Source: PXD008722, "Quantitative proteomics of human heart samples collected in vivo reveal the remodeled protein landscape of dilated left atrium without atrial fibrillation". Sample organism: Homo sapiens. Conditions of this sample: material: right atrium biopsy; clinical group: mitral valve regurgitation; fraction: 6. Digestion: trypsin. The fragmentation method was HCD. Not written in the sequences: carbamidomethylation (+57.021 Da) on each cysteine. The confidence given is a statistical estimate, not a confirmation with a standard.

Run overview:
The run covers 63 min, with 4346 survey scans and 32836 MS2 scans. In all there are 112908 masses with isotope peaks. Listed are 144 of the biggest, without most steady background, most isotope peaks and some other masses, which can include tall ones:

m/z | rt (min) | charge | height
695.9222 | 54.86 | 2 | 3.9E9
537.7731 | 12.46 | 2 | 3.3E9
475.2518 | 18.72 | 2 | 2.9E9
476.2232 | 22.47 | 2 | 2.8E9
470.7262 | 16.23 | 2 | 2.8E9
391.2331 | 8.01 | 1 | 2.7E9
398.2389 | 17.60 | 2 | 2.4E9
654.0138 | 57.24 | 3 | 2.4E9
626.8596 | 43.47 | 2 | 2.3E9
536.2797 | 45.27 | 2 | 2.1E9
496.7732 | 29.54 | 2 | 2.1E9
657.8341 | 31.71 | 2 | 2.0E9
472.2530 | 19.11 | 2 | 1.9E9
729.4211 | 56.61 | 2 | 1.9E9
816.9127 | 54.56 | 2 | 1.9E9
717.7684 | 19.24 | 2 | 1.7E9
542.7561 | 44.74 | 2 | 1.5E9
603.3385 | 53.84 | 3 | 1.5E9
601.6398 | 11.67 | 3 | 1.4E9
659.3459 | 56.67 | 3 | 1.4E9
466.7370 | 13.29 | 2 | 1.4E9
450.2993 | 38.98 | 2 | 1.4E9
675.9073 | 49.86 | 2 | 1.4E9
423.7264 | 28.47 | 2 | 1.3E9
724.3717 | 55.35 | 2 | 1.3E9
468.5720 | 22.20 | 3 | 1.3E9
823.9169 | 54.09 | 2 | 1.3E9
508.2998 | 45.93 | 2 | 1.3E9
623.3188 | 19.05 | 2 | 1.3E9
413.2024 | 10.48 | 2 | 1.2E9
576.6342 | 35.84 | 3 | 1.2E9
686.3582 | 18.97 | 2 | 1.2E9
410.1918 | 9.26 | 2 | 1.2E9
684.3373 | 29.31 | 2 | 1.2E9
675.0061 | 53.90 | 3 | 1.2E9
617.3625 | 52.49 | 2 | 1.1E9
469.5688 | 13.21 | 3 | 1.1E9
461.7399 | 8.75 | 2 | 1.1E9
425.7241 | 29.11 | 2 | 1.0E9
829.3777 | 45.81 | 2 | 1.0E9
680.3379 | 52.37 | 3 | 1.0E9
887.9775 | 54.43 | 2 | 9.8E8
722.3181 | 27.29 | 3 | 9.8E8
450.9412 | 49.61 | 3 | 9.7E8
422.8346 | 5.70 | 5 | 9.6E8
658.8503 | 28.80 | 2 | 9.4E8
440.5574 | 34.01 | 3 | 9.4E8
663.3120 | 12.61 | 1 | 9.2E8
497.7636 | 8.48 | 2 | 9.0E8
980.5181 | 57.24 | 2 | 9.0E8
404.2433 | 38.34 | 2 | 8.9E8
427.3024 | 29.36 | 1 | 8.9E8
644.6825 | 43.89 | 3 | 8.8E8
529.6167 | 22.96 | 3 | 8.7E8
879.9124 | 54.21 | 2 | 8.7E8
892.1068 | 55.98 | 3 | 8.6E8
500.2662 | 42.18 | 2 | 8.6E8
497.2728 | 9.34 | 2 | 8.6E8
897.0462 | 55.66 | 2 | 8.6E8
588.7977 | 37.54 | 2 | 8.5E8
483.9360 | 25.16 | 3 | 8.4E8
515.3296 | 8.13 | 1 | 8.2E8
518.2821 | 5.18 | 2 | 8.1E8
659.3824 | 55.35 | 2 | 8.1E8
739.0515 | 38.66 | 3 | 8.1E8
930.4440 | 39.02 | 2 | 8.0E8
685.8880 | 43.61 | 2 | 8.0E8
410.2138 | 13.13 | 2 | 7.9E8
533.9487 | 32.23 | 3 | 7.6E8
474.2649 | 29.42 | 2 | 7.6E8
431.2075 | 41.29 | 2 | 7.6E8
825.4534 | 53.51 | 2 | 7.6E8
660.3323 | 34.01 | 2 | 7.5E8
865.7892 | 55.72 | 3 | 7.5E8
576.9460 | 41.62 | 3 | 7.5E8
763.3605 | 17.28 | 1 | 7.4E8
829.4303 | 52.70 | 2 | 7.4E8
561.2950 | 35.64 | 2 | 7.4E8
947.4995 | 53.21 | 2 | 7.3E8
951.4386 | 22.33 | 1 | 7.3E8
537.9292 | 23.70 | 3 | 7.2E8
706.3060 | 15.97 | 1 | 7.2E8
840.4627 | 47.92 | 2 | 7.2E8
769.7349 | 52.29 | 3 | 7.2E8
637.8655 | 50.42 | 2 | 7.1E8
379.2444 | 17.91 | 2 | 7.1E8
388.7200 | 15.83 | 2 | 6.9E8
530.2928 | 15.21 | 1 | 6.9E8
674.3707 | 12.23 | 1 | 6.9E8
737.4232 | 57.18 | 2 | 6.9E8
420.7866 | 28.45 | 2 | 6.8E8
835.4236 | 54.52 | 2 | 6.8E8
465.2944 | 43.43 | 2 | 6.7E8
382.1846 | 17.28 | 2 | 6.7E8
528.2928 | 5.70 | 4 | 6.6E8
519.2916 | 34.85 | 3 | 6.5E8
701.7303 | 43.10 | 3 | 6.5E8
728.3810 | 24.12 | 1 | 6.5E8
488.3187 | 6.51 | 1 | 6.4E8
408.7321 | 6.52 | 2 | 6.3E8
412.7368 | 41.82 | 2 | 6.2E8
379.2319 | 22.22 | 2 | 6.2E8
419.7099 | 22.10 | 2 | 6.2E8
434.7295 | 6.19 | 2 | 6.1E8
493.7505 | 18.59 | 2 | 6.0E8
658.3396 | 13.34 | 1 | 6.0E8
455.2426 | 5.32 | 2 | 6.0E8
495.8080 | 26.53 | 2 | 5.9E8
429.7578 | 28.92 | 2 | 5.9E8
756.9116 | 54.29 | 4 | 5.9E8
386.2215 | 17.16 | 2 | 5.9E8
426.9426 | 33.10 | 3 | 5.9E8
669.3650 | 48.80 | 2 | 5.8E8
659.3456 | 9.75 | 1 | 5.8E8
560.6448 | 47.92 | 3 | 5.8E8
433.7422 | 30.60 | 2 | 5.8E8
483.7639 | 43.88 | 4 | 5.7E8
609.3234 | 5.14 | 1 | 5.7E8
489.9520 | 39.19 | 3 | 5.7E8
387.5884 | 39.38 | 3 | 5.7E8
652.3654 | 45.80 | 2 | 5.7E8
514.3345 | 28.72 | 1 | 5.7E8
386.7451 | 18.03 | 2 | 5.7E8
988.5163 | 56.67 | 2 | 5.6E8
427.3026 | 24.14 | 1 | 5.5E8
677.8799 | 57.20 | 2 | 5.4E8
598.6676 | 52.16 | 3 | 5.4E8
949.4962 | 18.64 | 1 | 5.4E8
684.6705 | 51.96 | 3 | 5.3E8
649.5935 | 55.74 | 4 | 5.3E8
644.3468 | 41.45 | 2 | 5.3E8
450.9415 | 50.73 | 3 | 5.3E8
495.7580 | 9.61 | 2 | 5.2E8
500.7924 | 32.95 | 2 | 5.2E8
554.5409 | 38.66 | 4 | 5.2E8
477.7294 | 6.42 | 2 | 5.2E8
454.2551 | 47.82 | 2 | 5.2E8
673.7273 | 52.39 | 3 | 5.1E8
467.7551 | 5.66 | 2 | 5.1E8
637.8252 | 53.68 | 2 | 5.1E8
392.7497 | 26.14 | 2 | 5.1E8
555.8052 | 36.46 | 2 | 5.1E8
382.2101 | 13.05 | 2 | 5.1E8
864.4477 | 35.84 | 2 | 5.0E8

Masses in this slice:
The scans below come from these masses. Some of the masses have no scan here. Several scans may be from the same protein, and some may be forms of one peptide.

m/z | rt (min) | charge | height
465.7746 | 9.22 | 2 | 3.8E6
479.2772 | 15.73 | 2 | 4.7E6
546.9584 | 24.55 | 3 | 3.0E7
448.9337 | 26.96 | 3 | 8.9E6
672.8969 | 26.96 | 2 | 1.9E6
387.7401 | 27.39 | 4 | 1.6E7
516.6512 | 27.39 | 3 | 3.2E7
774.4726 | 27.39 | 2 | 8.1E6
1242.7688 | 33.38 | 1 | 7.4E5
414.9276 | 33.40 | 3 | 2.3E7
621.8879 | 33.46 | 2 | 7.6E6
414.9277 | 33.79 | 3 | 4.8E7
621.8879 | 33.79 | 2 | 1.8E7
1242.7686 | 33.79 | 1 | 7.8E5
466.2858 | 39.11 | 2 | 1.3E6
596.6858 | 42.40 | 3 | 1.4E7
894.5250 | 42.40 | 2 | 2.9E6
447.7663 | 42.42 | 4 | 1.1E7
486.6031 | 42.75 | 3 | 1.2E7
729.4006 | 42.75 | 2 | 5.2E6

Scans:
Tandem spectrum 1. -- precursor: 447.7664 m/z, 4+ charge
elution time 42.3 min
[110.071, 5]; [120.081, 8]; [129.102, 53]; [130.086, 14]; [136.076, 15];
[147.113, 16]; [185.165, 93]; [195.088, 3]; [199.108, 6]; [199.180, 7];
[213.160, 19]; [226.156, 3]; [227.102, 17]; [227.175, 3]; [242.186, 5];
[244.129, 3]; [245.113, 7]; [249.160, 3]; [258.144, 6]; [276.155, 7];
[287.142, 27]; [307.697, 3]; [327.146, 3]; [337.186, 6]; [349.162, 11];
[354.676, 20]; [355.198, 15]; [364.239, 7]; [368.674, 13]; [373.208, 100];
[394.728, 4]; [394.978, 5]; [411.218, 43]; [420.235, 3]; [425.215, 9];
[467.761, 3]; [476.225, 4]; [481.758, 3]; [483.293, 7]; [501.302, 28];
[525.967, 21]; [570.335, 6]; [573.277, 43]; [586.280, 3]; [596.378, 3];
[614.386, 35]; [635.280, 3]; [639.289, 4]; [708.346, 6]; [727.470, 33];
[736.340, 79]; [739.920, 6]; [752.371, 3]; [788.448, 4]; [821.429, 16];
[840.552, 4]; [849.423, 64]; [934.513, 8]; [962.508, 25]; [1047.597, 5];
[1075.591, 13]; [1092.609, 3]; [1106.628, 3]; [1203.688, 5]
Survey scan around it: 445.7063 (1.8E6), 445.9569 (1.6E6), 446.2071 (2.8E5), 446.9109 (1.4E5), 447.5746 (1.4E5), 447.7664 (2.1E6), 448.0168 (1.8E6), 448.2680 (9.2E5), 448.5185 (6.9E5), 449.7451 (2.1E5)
Best candidate: IVPFRGDYLLLKPEK
How sure: 99%
From: L-2-hydroxyglutarate dehydrogenase, mitochondrial (L2HGDH, Q9H9P8)
Assigned peaks: 373.208 [y(3)], 185.165 [a(2)], 736.340 [internal PFRGDY], 129.102 [y(1)-H2O], 573.277 [internal PFRGD], 614.386 [y(5)], 727.470 [y(6)], 501.302 [y(4)], 525.967 [y(13) 3+], 213.160 [b(2)], 227.102 [internal PE], 147.113 [y(1)], 355.198 [y(3)-H2O], 136.076 [immonium Y], 130.086 [y(1)-NH3], 120.081 [immonium F], 199.180 [internal LL-CO], 276.155 [y(2)], 483.293 [y(4)-H2O], 364.239 [y(6) 2+], 739.920 [y(12) 2+], 199.108 [internal PE-CO], 258.144 [y(2)-H2O], 242.186 [internal LK], 394.978 [y(13) 4+ 13C], 394.728 [y(13) 4+], 840.552 [y(7)], 788.448 [y(13) 2+], 476.225 [internal FRGD], 227.175 [internal LL], 307.697 [y(5) 2+], 596.378 [y(5)-H2O], 226.156 [internal KP]

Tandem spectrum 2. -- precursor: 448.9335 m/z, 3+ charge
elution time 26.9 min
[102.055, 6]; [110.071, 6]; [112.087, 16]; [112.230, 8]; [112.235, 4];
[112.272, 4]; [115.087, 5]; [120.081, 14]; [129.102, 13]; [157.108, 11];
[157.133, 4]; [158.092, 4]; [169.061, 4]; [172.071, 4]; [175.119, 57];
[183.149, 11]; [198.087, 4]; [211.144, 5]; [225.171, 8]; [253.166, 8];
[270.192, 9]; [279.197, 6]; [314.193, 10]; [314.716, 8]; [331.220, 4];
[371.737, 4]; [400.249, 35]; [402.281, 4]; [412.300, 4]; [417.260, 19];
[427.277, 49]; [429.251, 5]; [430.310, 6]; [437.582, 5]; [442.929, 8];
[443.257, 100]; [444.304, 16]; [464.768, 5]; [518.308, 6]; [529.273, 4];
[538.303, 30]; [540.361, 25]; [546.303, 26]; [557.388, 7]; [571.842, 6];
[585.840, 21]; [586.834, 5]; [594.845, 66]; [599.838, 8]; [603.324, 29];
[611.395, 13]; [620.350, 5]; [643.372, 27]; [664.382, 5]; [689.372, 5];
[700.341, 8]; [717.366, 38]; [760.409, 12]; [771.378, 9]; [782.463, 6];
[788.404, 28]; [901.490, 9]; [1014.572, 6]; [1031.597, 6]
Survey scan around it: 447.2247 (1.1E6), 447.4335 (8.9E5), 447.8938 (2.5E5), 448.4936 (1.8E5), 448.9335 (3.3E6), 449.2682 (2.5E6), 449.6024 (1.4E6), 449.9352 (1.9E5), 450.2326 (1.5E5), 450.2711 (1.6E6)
Best candidate: RLFEGNALLRR
How sure: 99%
From: Small ribosomal subunit protein uS4 (RPS9, P46781)
Assigned peaks: 443.257 [prec-NH3 3+], 594.845 [y(10) 2+], 175.119 [y(1)], 427.277 [y(3)-NH3], 717.366 [b(6)], 400.249 [y(7) 2+], 538.303 [y(9) 2+], 603.324 [b(5)], 788.404 [b(7)], 546.303 [b(4)], 540.361 [y(4)-NH3], 585.840 [b(10) 2+], 417.260 [b(3)], 112.087 [immonium R-NH3], 444.304 [y(3)], 120.081 [immonium F], 611.395 [y(5)-NH3], 760.409 [a(7)], 157.108 [y(1)-H2O], 314.193 [y(2)-NH3], 901.490 [b(8)], 771.378 [b(7)-NH3], 270.192 [b(2)], 253.166 [b(2)-NH3], 314.716 [y(5) 2+], 442.929 [prec-H2O 3+], 700.341 [b(6)-NH3], 557.388 [y(4)], 102.055 [immonium E], 1014.572 [b(9)], 782.463 [y(7)-NH3], 279.197 [y(4) 2+], 518.308 [a(4)], 464.768 [y(8) 2+], 689.372 [a(6)], 158.092 [y(1)-NH3], 371.737 [y(6) 2+], 172.071 [internal GN], 331.220 [y(2)], 529.273 [b(4)-NH3]

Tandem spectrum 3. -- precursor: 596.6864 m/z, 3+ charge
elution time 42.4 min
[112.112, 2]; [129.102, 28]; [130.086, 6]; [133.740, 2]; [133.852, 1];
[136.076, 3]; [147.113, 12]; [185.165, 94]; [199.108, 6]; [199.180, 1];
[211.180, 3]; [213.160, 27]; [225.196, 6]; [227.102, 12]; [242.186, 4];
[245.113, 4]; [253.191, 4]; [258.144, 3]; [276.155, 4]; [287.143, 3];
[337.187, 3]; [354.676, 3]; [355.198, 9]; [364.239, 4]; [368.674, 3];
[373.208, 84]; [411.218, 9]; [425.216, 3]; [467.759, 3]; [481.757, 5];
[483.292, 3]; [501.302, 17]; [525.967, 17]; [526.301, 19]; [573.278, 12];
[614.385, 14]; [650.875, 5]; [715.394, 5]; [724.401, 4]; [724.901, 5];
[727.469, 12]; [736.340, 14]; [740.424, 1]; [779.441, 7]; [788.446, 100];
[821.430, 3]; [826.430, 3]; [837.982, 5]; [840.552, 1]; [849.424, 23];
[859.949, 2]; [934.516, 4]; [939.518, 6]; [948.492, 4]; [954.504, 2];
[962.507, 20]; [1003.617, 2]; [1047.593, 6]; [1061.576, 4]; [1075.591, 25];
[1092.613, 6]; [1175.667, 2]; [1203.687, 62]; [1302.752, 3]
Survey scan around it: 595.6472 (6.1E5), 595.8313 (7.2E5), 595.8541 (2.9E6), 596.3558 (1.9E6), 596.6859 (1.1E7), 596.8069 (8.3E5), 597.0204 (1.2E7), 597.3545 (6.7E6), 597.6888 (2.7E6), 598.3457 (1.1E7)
The same neutral mass as scan 1, at another charge and at about the same time. The peaks in common include that scan's y(3), y(4), y(5), y(6), y(6) 2+, y(7), y(13) 2+ and y(13) 3+.
Best candidate: IVPFRGDYLLLKPEK
How sure: 99%
From: L-2-hydroxyglutarate dehydrogenase, mitochondrial (L2HGDH, Q9H9P8)
Assigned peaks: 788.446 [y(13) 2+], 185.165 [a(2)], 373.208 [y(3)], 129.102 [y(1)-H2O], 213.160 [b(2)], 526.301 [y(13) 3+ 13C], 501.302 [y(4)], 525.967 [y(13) 3+], 736.340 [internal PFRGDY], 614.385 [y(5)], 227.102 [internal PE], 147.113 [y(1)], 573.278 [internal PFRGD], 727.469 [y(6)], 355.198 [y(3)-H2O], 779.441 [y(13)-H2O 2+], 199.108 [internal PE-CO], 130.086 [y(1)-NH3], 837.982 [y(14) 2+], 276.155 [y(2)], 242.186 [internal LK], 364.239 [y(6) 2+], 1061.576 [b(9)], 948.492 [b(8)], 136.076 [immonium Y], 483.292 [y(4)-H2O], 258.144 [y(2)-H2O], 1175.667 [y(10)], 1003.617 [y(8)], 840.552 [y(7)]

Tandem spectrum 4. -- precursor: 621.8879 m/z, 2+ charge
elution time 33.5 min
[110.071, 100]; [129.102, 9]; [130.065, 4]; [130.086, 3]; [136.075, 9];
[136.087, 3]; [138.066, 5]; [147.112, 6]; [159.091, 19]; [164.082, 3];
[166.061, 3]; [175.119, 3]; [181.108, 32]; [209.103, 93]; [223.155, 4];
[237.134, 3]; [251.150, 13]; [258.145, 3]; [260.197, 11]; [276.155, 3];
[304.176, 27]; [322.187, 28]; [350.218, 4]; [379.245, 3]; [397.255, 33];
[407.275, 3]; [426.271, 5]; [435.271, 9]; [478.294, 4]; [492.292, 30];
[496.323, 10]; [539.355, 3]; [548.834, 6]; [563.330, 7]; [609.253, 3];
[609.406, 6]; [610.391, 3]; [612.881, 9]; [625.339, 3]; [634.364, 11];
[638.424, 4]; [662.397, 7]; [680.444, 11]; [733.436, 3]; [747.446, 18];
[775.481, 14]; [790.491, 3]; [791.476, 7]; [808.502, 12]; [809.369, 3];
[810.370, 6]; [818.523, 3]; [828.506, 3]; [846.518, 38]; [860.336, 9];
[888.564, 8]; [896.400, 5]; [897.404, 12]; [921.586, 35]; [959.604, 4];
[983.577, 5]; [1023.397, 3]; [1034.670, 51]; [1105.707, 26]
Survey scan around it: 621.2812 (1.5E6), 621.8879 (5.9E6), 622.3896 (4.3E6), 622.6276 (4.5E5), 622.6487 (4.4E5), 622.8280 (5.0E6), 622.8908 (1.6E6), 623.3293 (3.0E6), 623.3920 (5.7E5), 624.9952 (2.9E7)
Best candidate: HAIIQALVHLK
How sure: 99%
From: Bone morphogenetic protein 10 (BMP10, O95393)
Assigned peaks: 110.071 [immonium H], 209.103 [b(2)], 1034.670 [y(9)], 846.518 [b(8)], 921.586 [y(8)], 397.255 [y(3)], 181.108 [a(2)], 492.292 [b(9) 2+], 322.187 [b(3)], 304.176 [b(3)-H2O], 1105.707 [y(10)], 747.446 [b(7)], 251.150 [internal HL], 808.502 [y(7)], 634.364 [b(6)], 260.197 [y(2)], 680.444 [y(6)], 496.323 [y(4)], 612.881 [prec-H2O 2+], 435.271 [b(4)], 129.102 [y(1)-H2O], 791.476 [y(7)-NH3], 563.330 [b(5)], 147.112 [y(1)], 548.834 [b(10) 2+], 609.406 [y(5)], 426.271 [internal AIIQ], 983.577 [b(9)], 223.155 [internal HL-CO], 350.218 [internal LVH], 818.523 [a(8)], 828.506 [b(8)-H2O], 379.245 [y(3)-H2O], 130.086 [y(1)-NH3], 237.134 [internal VH], 407.275 [a(4)]

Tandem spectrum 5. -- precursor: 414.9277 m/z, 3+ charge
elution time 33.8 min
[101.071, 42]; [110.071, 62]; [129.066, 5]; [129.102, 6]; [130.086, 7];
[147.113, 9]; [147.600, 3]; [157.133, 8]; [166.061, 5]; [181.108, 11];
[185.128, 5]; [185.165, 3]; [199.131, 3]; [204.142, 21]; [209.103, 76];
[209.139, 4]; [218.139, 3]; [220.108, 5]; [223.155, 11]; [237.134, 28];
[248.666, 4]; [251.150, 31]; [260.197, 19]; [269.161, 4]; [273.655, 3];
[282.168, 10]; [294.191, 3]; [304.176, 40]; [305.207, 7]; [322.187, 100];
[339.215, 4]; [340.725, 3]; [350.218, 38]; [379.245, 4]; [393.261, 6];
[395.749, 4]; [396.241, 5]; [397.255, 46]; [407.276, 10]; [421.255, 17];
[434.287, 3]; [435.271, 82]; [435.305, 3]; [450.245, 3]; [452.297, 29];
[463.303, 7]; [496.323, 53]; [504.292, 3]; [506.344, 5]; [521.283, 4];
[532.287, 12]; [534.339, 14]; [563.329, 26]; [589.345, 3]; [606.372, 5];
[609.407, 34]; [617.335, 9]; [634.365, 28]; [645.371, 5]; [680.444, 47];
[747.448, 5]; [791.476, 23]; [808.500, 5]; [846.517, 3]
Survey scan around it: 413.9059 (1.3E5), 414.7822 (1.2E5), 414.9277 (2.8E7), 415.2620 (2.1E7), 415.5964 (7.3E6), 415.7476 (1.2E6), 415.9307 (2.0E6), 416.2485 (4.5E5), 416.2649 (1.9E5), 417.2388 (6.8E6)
The same neutral mass as scan 4, in a different charge state and at about the same time. Recurring here: scan 4's b(8), y(1), y(2), y(3), y(4), y(5), y(6) and y(7).
Best candidate: HAIIQALVHLK
How sure: 99%
From: Bone morphogenetic protein 10 (BMP10, O95393)
Assigned peaks: 322.187 [b(3)], 435.271 [b(4)], 209.103 [b(2)], 110.071 [immonium H], 496.323 [y(4)], 680.444 [y(6)], 397.255 [y(3)], 101.071 [immonium Q], 304.176 [b(3)-H2O], 350.218 [internal LVH], 609.407 [y(5)], 251.150 [internal HL], 237.134 [internal VH], 634.365 [b(6)], 563.329 [b(5)], 791.476 [y(7)-NH3], 260.197 [y(2)], 421.255 [internal ALVH], 181.108 [a(2)], 223.155 [internal HL-CO], 282.168 [b(5) 2+], 407.276 [a(4)], 147.113 [y(1)], 617.335 [b(6)-NH3], 157.133 [internal AI-CO], 305.207 [y(5) 2+], 463.303 [internal LVHL], 130.086 [y(1)-NH3], 129.102 [y(1)-H2O], 185.128 [internal AI], 396.241 [y(7)-NH3 2+], 808.500 [y(7)], 747.448 [b(7)], 606.372 [a(6)], 379.245 [y(3)-H2O], 248.666 [y(4) 2+], 209.139 [internal VH-CO], 340.725 [y(6) 2+], 846.517 [b(8)], 294.191 [a(3)], 218.139 [b(4) 2+], 273.655 [b(5)-NH3 2+], 199.131 [y(3) 2+]

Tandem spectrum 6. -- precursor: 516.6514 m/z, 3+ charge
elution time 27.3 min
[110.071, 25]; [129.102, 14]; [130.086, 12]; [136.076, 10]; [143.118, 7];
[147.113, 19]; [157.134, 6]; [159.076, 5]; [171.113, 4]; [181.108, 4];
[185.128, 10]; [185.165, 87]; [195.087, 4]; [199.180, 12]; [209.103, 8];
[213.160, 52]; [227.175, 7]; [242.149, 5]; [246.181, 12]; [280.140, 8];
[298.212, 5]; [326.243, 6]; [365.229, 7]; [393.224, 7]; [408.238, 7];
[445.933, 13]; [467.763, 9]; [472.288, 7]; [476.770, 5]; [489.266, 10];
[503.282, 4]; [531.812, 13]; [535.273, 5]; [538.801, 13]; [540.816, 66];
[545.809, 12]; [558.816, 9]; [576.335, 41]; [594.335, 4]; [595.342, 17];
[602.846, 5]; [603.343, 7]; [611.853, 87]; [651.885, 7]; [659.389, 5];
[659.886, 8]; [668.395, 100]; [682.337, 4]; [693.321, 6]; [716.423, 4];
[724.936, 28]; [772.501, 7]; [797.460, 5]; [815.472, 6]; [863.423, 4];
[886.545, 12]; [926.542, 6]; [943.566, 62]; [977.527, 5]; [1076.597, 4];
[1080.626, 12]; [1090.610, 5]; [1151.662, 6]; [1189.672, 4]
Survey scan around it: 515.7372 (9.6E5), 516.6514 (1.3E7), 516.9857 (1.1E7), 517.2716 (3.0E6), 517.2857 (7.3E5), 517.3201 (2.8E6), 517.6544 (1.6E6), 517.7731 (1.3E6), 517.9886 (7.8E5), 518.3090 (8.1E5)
Best candidate: VLIAAHGNSLRGIVK
How sure: 99%
From: Phosphoglycerate mutase 2 (PGAM2, P15259) (or a close relative)
Assigned peaks: 668.395 [y(13) 2+], 611.853 [y(12) 2+], 185.165 [a(2)], 540.816 [y(10) 2+], 943.566 [y(9)], 213.160 [b(2)], 576.335 [y(11) 2+], 724.936 [y(14) 2+], 110.071 [immonium H], 147.113 [y(1)], 595.342 [b(12) 2+], 129.102 [y(1)-H2O], 445.933 [y(13) 3+], 531.812 [y(10)-H2O 2+], 199.180 [internal LI-CO], 1080.626 [y(10)], 130.086 [y(1)-NH3], 886.545 [y(8)], 246.181 [y(2)], 185.128 [internal IA], 209.103 [internal AH], 280.140 [internal AAH], 659.886 [y(13)-NH3 2+], 472.288 [y(9) 2+], 143.118 [internal GI-CO], 772.501 [y(7)], 393.224 [internal IAAH], 408.238 [y(12) 3+], 227.175 [internal LI], 603.343 [y(12)-NH3 2+], 651.885 [b(13) 2+], 1151.662 [y(11)], 926.542 [y(9)-NH3], 157.134 [internal IA-CO], 326.243 [b(3)], 659.389 [y(13)-H2O 2+], 298.212 [internal LIA], 602.846 [y(12)-H2O 2+], 181.108 [internal AH-CO], 171.113 [internal GI], 716.423 [y(14)-NH3 2+], 195.087 [internal HG], 1189.672 [b(12)]

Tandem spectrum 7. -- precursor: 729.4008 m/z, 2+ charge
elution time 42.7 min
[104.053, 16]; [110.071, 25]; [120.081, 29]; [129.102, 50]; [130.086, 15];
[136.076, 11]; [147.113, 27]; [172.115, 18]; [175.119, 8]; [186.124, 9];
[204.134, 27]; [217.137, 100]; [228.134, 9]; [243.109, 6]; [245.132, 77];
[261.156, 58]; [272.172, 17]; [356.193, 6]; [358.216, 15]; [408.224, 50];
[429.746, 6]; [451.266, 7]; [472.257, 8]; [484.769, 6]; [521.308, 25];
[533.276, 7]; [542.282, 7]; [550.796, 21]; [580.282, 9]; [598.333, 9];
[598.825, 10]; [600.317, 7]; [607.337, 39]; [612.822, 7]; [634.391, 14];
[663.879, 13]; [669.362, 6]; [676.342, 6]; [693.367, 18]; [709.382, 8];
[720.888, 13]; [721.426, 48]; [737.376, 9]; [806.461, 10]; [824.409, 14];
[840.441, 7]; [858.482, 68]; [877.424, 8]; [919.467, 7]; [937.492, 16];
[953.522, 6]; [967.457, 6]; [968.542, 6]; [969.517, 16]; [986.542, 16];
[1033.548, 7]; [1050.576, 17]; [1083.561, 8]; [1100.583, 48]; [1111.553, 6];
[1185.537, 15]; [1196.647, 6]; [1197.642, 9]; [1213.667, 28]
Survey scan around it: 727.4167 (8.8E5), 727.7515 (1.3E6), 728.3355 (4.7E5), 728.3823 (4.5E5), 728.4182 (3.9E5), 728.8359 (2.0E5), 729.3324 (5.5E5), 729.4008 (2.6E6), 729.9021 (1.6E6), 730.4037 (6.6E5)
Best candidate: MLLNQHSLLFGGK
How sure: 99%
From: [Pyruvate dehydrogenase (acetyl-transferring)] kinase isozyme 1, mitochondrial (PDK1, Q15118)
Assigned peaks: 217.137 [a(2)], 245.132 [b(2)], 858.482 [y(8)], 261.156 [y(3)], 129.102 [y(1)-H2O], 408.224 [y(4)], 721.426 [y(7)], 1100.583 [y(10)], 607.337 [y(11) 2+], 120.081 [immonium F], 1213.667 [y(11)], 147.113 [y(1)], 204.134 [y(2)], 110.071 [immonium H], 521.308 [y(5)], 550.796 [y(10) 2+], 1050.576 [b(9)], 104.053 [immonium M], 937.492 [b(8)], 986.542 [y(9)], 969.517 [y(9)-NH3], 358.216 [b(3)], 130.086 [y(1)-NH3], 634.391 [y(6)], 824.409 [b(7)], 720.888 [prec-NH3 2+], 663.879 [y(12) 2+], 598.825 [y(11)-NH3 2+], 228.134 [internal LN], 598.333 [y(11)-H2O 2+], 737.376 [b(6)], 186.124 [y(2)-H2O], 1197.642 [b(10)], 1083.561 [y(10)-NH3], 709.382 [a(6)], 472.257 [b(4)], 542.282 [y(10)-NH3 2+], 600.317 [b(5)], 451.266 [internal HSLL], 1033.548 [b(9)-NH3], 1196.647 [y(11)-NH3], 484.769 [y(9)-H2O 2+], 429.746 [y(8) 2+], 243.109 [internal NQ], 356.193 [internal LNQ]

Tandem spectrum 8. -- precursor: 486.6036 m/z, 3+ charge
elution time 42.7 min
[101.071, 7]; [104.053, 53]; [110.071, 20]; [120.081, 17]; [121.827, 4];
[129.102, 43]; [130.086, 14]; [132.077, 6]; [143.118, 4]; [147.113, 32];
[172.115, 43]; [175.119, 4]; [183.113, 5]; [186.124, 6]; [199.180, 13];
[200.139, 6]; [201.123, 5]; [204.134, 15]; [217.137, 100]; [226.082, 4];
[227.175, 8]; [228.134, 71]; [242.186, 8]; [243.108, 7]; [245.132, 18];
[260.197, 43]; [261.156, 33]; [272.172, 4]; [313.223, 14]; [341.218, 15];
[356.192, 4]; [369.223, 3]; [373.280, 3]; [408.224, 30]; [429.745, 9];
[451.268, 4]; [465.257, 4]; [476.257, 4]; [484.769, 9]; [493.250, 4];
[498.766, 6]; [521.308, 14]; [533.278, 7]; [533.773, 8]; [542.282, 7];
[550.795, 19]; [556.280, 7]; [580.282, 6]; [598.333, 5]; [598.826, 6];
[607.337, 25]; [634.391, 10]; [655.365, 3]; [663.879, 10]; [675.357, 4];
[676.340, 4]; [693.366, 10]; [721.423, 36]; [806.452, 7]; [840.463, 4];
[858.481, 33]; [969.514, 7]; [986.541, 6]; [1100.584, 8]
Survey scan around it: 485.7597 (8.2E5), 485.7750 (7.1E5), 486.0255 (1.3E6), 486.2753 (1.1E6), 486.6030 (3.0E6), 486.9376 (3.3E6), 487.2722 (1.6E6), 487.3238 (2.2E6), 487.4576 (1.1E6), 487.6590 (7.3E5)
Same neutral mass as scan 7, at another charge and at about the same time. Recurring here: scan 7's y(7), y(8), y(8) 2+, y(9), y(10), y(10) 2+, y(11) 2+ and y(12) 2+.
Best candidate: MLLNQHSLLFGGK
How sure: 99%
From: [Pyruvate dehydrogenase (acetyl-transferring)] kinase isozyme 1, mitochondrial (PDK1, Q15118)
Assigned peaks: 217.137 [a(2)], 228.134 [internal LN], 104.053 [immonium M], 129.102 [y(1)-H2O], 721.423 [y(7)], 858.481 [y(8)], 261.156 [y(3)], 147.113 [y(1)], 408.224 [y(4)], 607.337 [y(11) 2+], 110.071 [immonium H], 550.795 [y(10) 2+], 245.132 [b(2)], 120.081 [immonium F], 341.218 [internal LLN], 204.134 [y(2)], 130.086 [y(1)-NH3], 521.308 [y(5)], 199.180 [internal LL-CO], 634.391 [y(6)], 663.879 [y(12) 2+], 429.745 [y(8) 2+], 484.769 [y(9)-H2O 2+], 1100.584 [y(10)], 227.175 [internal LL], 542.282 [y(10)-NH3 2+], 101.071 [immonium Q], 243.108 [internal NQ], 969.514 [y(9)-NH3], 200.139 [internal LN-CO], 186.124 [y(2)-H2O], 986.541 [y(9)], 598.826 [y(11)-NH3 2+], 598.333 [y(11)-H2O 2+], 201.123 [internal SL], 183.113 [internal SL-H2O], 356.192 [internal LNQ], 493.250 [internal LNQH], 451.268 [internal HSLL], 655.365 [y(12)-NH3 2+]

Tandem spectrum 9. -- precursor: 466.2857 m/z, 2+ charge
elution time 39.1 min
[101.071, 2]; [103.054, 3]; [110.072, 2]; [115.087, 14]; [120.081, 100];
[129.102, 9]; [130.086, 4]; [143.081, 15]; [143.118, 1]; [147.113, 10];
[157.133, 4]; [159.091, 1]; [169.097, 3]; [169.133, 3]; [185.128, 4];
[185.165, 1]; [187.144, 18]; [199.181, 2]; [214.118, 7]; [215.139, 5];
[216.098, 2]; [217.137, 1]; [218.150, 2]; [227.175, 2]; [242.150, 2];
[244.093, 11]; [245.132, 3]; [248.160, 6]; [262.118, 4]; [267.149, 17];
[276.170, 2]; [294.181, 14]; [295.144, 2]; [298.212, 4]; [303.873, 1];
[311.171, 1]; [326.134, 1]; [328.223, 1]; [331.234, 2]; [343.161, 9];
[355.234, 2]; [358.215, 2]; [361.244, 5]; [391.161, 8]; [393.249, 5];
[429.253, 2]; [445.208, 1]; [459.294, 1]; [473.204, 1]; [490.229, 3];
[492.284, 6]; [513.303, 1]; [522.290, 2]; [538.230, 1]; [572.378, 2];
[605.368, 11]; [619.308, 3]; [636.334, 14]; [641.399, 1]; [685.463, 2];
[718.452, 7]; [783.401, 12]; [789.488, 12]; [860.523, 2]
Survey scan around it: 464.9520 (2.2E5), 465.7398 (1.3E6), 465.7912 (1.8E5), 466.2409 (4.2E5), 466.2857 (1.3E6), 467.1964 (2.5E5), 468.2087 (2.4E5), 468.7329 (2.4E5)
Best candidate: AAALLMLTK
How sure: 99%
From: Cyclin-D1-binding protein 1 (CCNDBP1, O95273)
Assigned peaks: 143.081 [b(2)], 115.087 [a(2)], 294.181 [y(5)-H2O 2+], 789.488 [y(7)], 605.368 [y(5)], 147.113 [y(1)], 129.102 [y(1)-H2O], 214.118 [b(3)], 718.452 [y(6)], 248.160 [y(2)], 492.284 [y(4)], 361.244 [y(3)], 130.086 [y(1)-NH3], 298.212 [internal ALL], 860.523 [y(8)], 429.253 [internal ALLM], 358.215 [internal LLM]
Probably co-isolated: FFNEVFK, charge 2, m/z 465.74; its peaks: 295.144 [b(2)], 393.249 [y(3)], 522.290 [y(4)], 538.230 [b(4)], 636.334 [y(5)], 783.401 [y(6)]

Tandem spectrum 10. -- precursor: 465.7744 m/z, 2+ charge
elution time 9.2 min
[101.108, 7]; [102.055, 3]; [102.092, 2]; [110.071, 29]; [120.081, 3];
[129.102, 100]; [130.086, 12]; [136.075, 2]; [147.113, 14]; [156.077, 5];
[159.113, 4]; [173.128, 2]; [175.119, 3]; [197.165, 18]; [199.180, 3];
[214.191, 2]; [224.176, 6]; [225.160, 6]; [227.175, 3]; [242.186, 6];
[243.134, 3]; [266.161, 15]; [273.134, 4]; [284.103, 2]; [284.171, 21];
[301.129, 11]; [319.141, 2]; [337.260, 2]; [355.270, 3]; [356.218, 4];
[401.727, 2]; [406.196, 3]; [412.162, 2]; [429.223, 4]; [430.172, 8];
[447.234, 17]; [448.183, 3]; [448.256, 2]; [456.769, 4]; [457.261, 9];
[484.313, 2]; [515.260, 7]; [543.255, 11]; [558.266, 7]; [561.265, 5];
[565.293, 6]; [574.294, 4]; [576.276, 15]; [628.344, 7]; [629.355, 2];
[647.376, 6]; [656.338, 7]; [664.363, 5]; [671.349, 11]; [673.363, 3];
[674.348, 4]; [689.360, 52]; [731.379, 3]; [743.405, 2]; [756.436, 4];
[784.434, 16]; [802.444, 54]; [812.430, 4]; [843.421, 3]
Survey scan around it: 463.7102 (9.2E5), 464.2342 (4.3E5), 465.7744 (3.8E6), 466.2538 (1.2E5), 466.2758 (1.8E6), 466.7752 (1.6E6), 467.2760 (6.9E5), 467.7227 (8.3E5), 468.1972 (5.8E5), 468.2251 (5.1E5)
Best candidate: KLIEYHK
How sure: 99%
From: Glucosamine-6-phosphate deaminase 2 (GNPDA2, Q8TDQ7)
Assigned peaks: 129.102 [y(1)-H2O], 802.444 [y(6)], 689.360 [y(5)], 110.071 [immonium H], 284.171 [y(2)], 447.234 [y(3)], 784.434 [b(6)], 266.161 [y(2)-H2O], 576.276 [y(4)], 147.113 [y(1)], 130.086 [y(1)-NH3], 671.349 [y(5)-H2O], 301.129 [internal YH], 543.255 [internal IEYH], 457.261 [prec-NH3 2+], 430.172 [internal EYH], 558.266 [y(4)-H2O], 101.108 [a(1)], 224.176 [b(2)-H2O], 225.160 [b(2)-NH3], 242.186 [b(2)], 647.376 [b(5)], 456.769 [prec-H2O 2+], 356.218 [internal LIE], 429.223 [y(3)-H2O], 756.436 [a(6)], 273.134 [internal YH-CO], 227.175 [internal LI], 199.180 [internal LI-CO], 243.134 [internal IE], 406.196 [internal IEY], 355.270 [b(3)], 102.055 [immonium E], 214.191 [a(2)], 337.260 [b(3)-H2O], 412.162 [internal EYH-H2O], 136.075 [immonium Y], 401.727 [y(6) 2+], 484.313 [b(4)]

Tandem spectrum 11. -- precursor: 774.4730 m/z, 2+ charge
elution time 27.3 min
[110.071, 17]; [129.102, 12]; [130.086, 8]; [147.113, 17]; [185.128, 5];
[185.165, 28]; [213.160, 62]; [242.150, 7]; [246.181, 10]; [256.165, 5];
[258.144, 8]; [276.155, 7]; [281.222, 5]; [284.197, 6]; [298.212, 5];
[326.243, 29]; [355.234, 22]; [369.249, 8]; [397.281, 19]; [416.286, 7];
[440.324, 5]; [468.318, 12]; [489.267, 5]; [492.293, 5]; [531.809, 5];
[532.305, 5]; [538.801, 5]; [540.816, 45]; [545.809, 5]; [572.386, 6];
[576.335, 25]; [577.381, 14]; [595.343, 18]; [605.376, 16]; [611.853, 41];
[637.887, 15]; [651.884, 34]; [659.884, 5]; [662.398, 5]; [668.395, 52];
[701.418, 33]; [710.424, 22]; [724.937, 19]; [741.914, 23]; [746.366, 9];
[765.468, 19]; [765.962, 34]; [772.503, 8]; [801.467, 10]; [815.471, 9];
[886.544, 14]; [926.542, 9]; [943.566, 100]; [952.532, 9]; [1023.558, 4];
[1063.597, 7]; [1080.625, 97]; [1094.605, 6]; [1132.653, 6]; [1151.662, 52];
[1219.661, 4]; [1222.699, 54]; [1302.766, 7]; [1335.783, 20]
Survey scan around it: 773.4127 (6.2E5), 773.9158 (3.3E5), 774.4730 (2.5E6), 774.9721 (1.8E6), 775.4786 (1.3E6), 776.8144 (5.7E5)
Same neutral mass as scan 6, in a different charge state and at about the same time. Recurring here: that scan's y(9), y(10), y(10) 2+, y(11), y(11) 2+, y(12) 2+, y(13) 2+ and y(14) 2+.
Best candidate: VLIAAHGNSLRGIVK
How sure: 99%
From: Phosphoglycerate mutase 2 (PGAM2, P15259) (or a close relative)
Assigned peaks: 943.566 [y(9)], 1080.625 [y(10)], 213.160 [b(2)], 1222.699 [y(12)], 668.395 [y(13) 2+], 1151.662 [y(11)], 540.816 [y(10) 2+], 611.853 [y(12) 2+], 765.962 [prec-NH3 2+], 651.884 [b(13) 2+], 701.418 [b(14) 2+], 326.243 [b(3)], 185.165 [a(2)], 576.335 [y(11) 2+], 1335.783 [y(13)], 765.468 [prec-H2O 2+], 724.937 [y(14) 2+], 397.281 [b(4)], 595.343 [b(12) 2+], 147.113 [y(1)], 110.071 [immonium H], 605.376 [b(6)], 886.544 [y(8)], 577.381 [a(6)], 129.102 [y(1)-H2O], 468.318 [b(5)], 246.181 [y(2)], 926.542 [y(9)-NH3], 130.086 [y(1)-NH3], 772.503 [y(7)], 369.249 [internal LIAA], 416.286 [y(4)], 1302.766 [b(13)], 1063.597 [y(10)-NH3], 572.386 [y(5)], 1132.653 [b(11)], 662.398 [b(7)], 298.212 [internal LIA], 659.884 [y(13)-NH3 2+], 185.128 [internal IA], 440.324 [a(5)], 531.809 [y(10)-H2O 2+], 532.305 [y(10)-NH3 2+], 256.165 [internal IAA]

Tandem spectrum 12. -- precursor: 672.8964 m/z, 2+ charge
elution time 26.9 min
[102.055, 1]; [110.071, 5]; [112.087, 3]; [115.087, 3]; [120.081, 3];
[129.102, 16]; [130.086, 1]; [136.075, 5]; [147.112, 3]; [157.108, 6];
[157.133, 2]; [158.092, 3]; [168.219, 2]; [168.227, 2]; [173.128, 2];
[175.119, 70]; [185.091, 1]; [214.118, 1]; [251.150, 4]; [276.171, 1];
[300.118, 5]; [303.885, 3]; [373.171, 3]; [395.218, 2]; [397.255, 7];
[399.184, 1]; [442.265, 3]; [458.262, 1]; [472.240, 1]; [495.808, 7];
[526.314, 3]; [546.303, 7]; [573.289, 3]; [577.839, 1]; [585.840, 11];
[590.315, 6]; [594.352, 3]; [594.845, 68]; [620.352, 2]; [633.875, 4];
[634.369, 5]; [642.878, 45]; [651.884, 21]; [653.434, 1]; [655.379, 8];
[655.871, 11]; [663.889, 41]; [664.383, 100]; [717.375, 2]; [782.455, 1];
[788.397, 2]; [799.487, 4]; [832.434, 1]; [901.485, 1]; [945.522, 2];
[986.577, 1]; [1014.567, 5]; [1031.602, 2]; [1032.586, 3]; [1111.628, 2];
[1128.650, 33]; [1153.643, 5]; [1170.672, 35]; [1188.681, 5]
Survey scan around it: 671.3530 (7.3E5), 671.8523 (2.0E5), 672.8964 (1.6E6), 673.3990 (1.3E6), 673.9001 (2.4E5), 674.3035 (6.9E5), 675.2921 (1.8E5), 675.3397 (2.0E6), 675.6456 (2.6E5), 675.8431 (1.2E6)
The same neutral mass as scan 2, at another charge and at about the same time. Recurring here: scan 2's b(4), b(7), b(8), b(9), b(10) 2+, y(1) and y(10) 2+.
Best candidate: RLFEGNALLRR
How sure: 99%
From: Small ribosomal subunit protein uS4 (RPS9, P46781)
Assigned peaks: 664.383 [prec-NH3 2+], 175.119 [y(1)], 594.845 [y(10) 2+], 663.889 [prec-H2O 2+], 1170.672 [b(10)], 585.840 [b(10) 2+], 546.303 [b(4)], 157.108 [y(1)-H2O], 1014.567 [b(9)], 1153.643 [b(10)-NH3], 1188.681 [y(10)], 799.487 [y(7)], 112.087 [immonium R-NH3], 158.092 [y(1)-NH3], 120.081 [immonium F], 788.397 [b(7)], 986.577 [a(9)], 782.455 [y(7)-NH3], 102.055 [immonium E], 901.485 [b(8)]

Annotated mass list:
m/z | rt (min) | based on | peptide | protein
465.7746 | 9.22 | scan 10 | KLIEYHK | GNPDA2
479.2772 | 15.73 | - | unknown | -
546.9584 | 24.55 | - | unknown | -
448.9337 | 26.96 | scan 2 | RLFEGNALLRR | RPS9
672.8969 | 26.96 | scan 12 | RLFEGNALLRR | RPS9
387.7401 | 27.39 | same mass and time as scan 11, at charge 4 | VLIAAHGNSLRGIVK | PGAM2 (or a close relative)
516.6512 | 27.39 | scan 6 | VLIAAHGNSLRGIVK | PGAM2 (or a close relative)
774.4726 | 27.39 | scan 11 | VLIAAHGNSLRGIVK | PGAM2 (or a close relative)
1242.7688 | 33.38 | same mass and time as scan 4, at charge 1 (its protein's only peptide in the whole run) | HAIIQALVHLK | BMP10 (rests on one peptide)
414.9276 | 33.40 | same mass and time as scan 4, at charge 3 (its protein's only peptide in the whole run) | HAIIQALVHLK | BMP10 (rests on one peptide)
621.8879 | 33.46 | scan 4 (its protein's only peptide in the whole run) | HAIIQALVHLK | BMP10 (rests on one peptide)
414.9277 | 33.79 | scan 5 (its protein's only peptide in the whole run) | HAIIQALVHLK | BMP10 (rests on one peptide)
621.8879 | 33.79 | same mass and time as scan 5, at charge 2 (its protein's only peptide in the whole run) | HAIIQALVHLK | BMP10 (rests on one peptide)
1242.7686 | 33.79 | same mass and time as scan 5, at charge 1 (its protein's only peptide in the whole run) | HAIIQALVHLK | BMP10 (rests on one peptide)
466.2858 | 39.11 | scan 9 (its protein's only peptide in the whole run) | AAALLMLTK | CCNDBP1 (rests on one peptide)
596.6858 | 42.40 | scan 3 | IVPFRGDYLLLKPEK | L2HGDH
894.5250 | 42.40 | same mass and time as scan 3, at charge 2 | IVPFRGDYLLLKPEK | L2HGDH
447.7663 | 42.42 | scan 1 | IVPFRGDYLLLKPEK | L2HGDH
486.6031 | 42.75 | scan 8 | MLLNQHSLLFGGK | PDK1
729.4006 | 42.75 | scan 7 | MLLNQHSLLFGGK | PDK1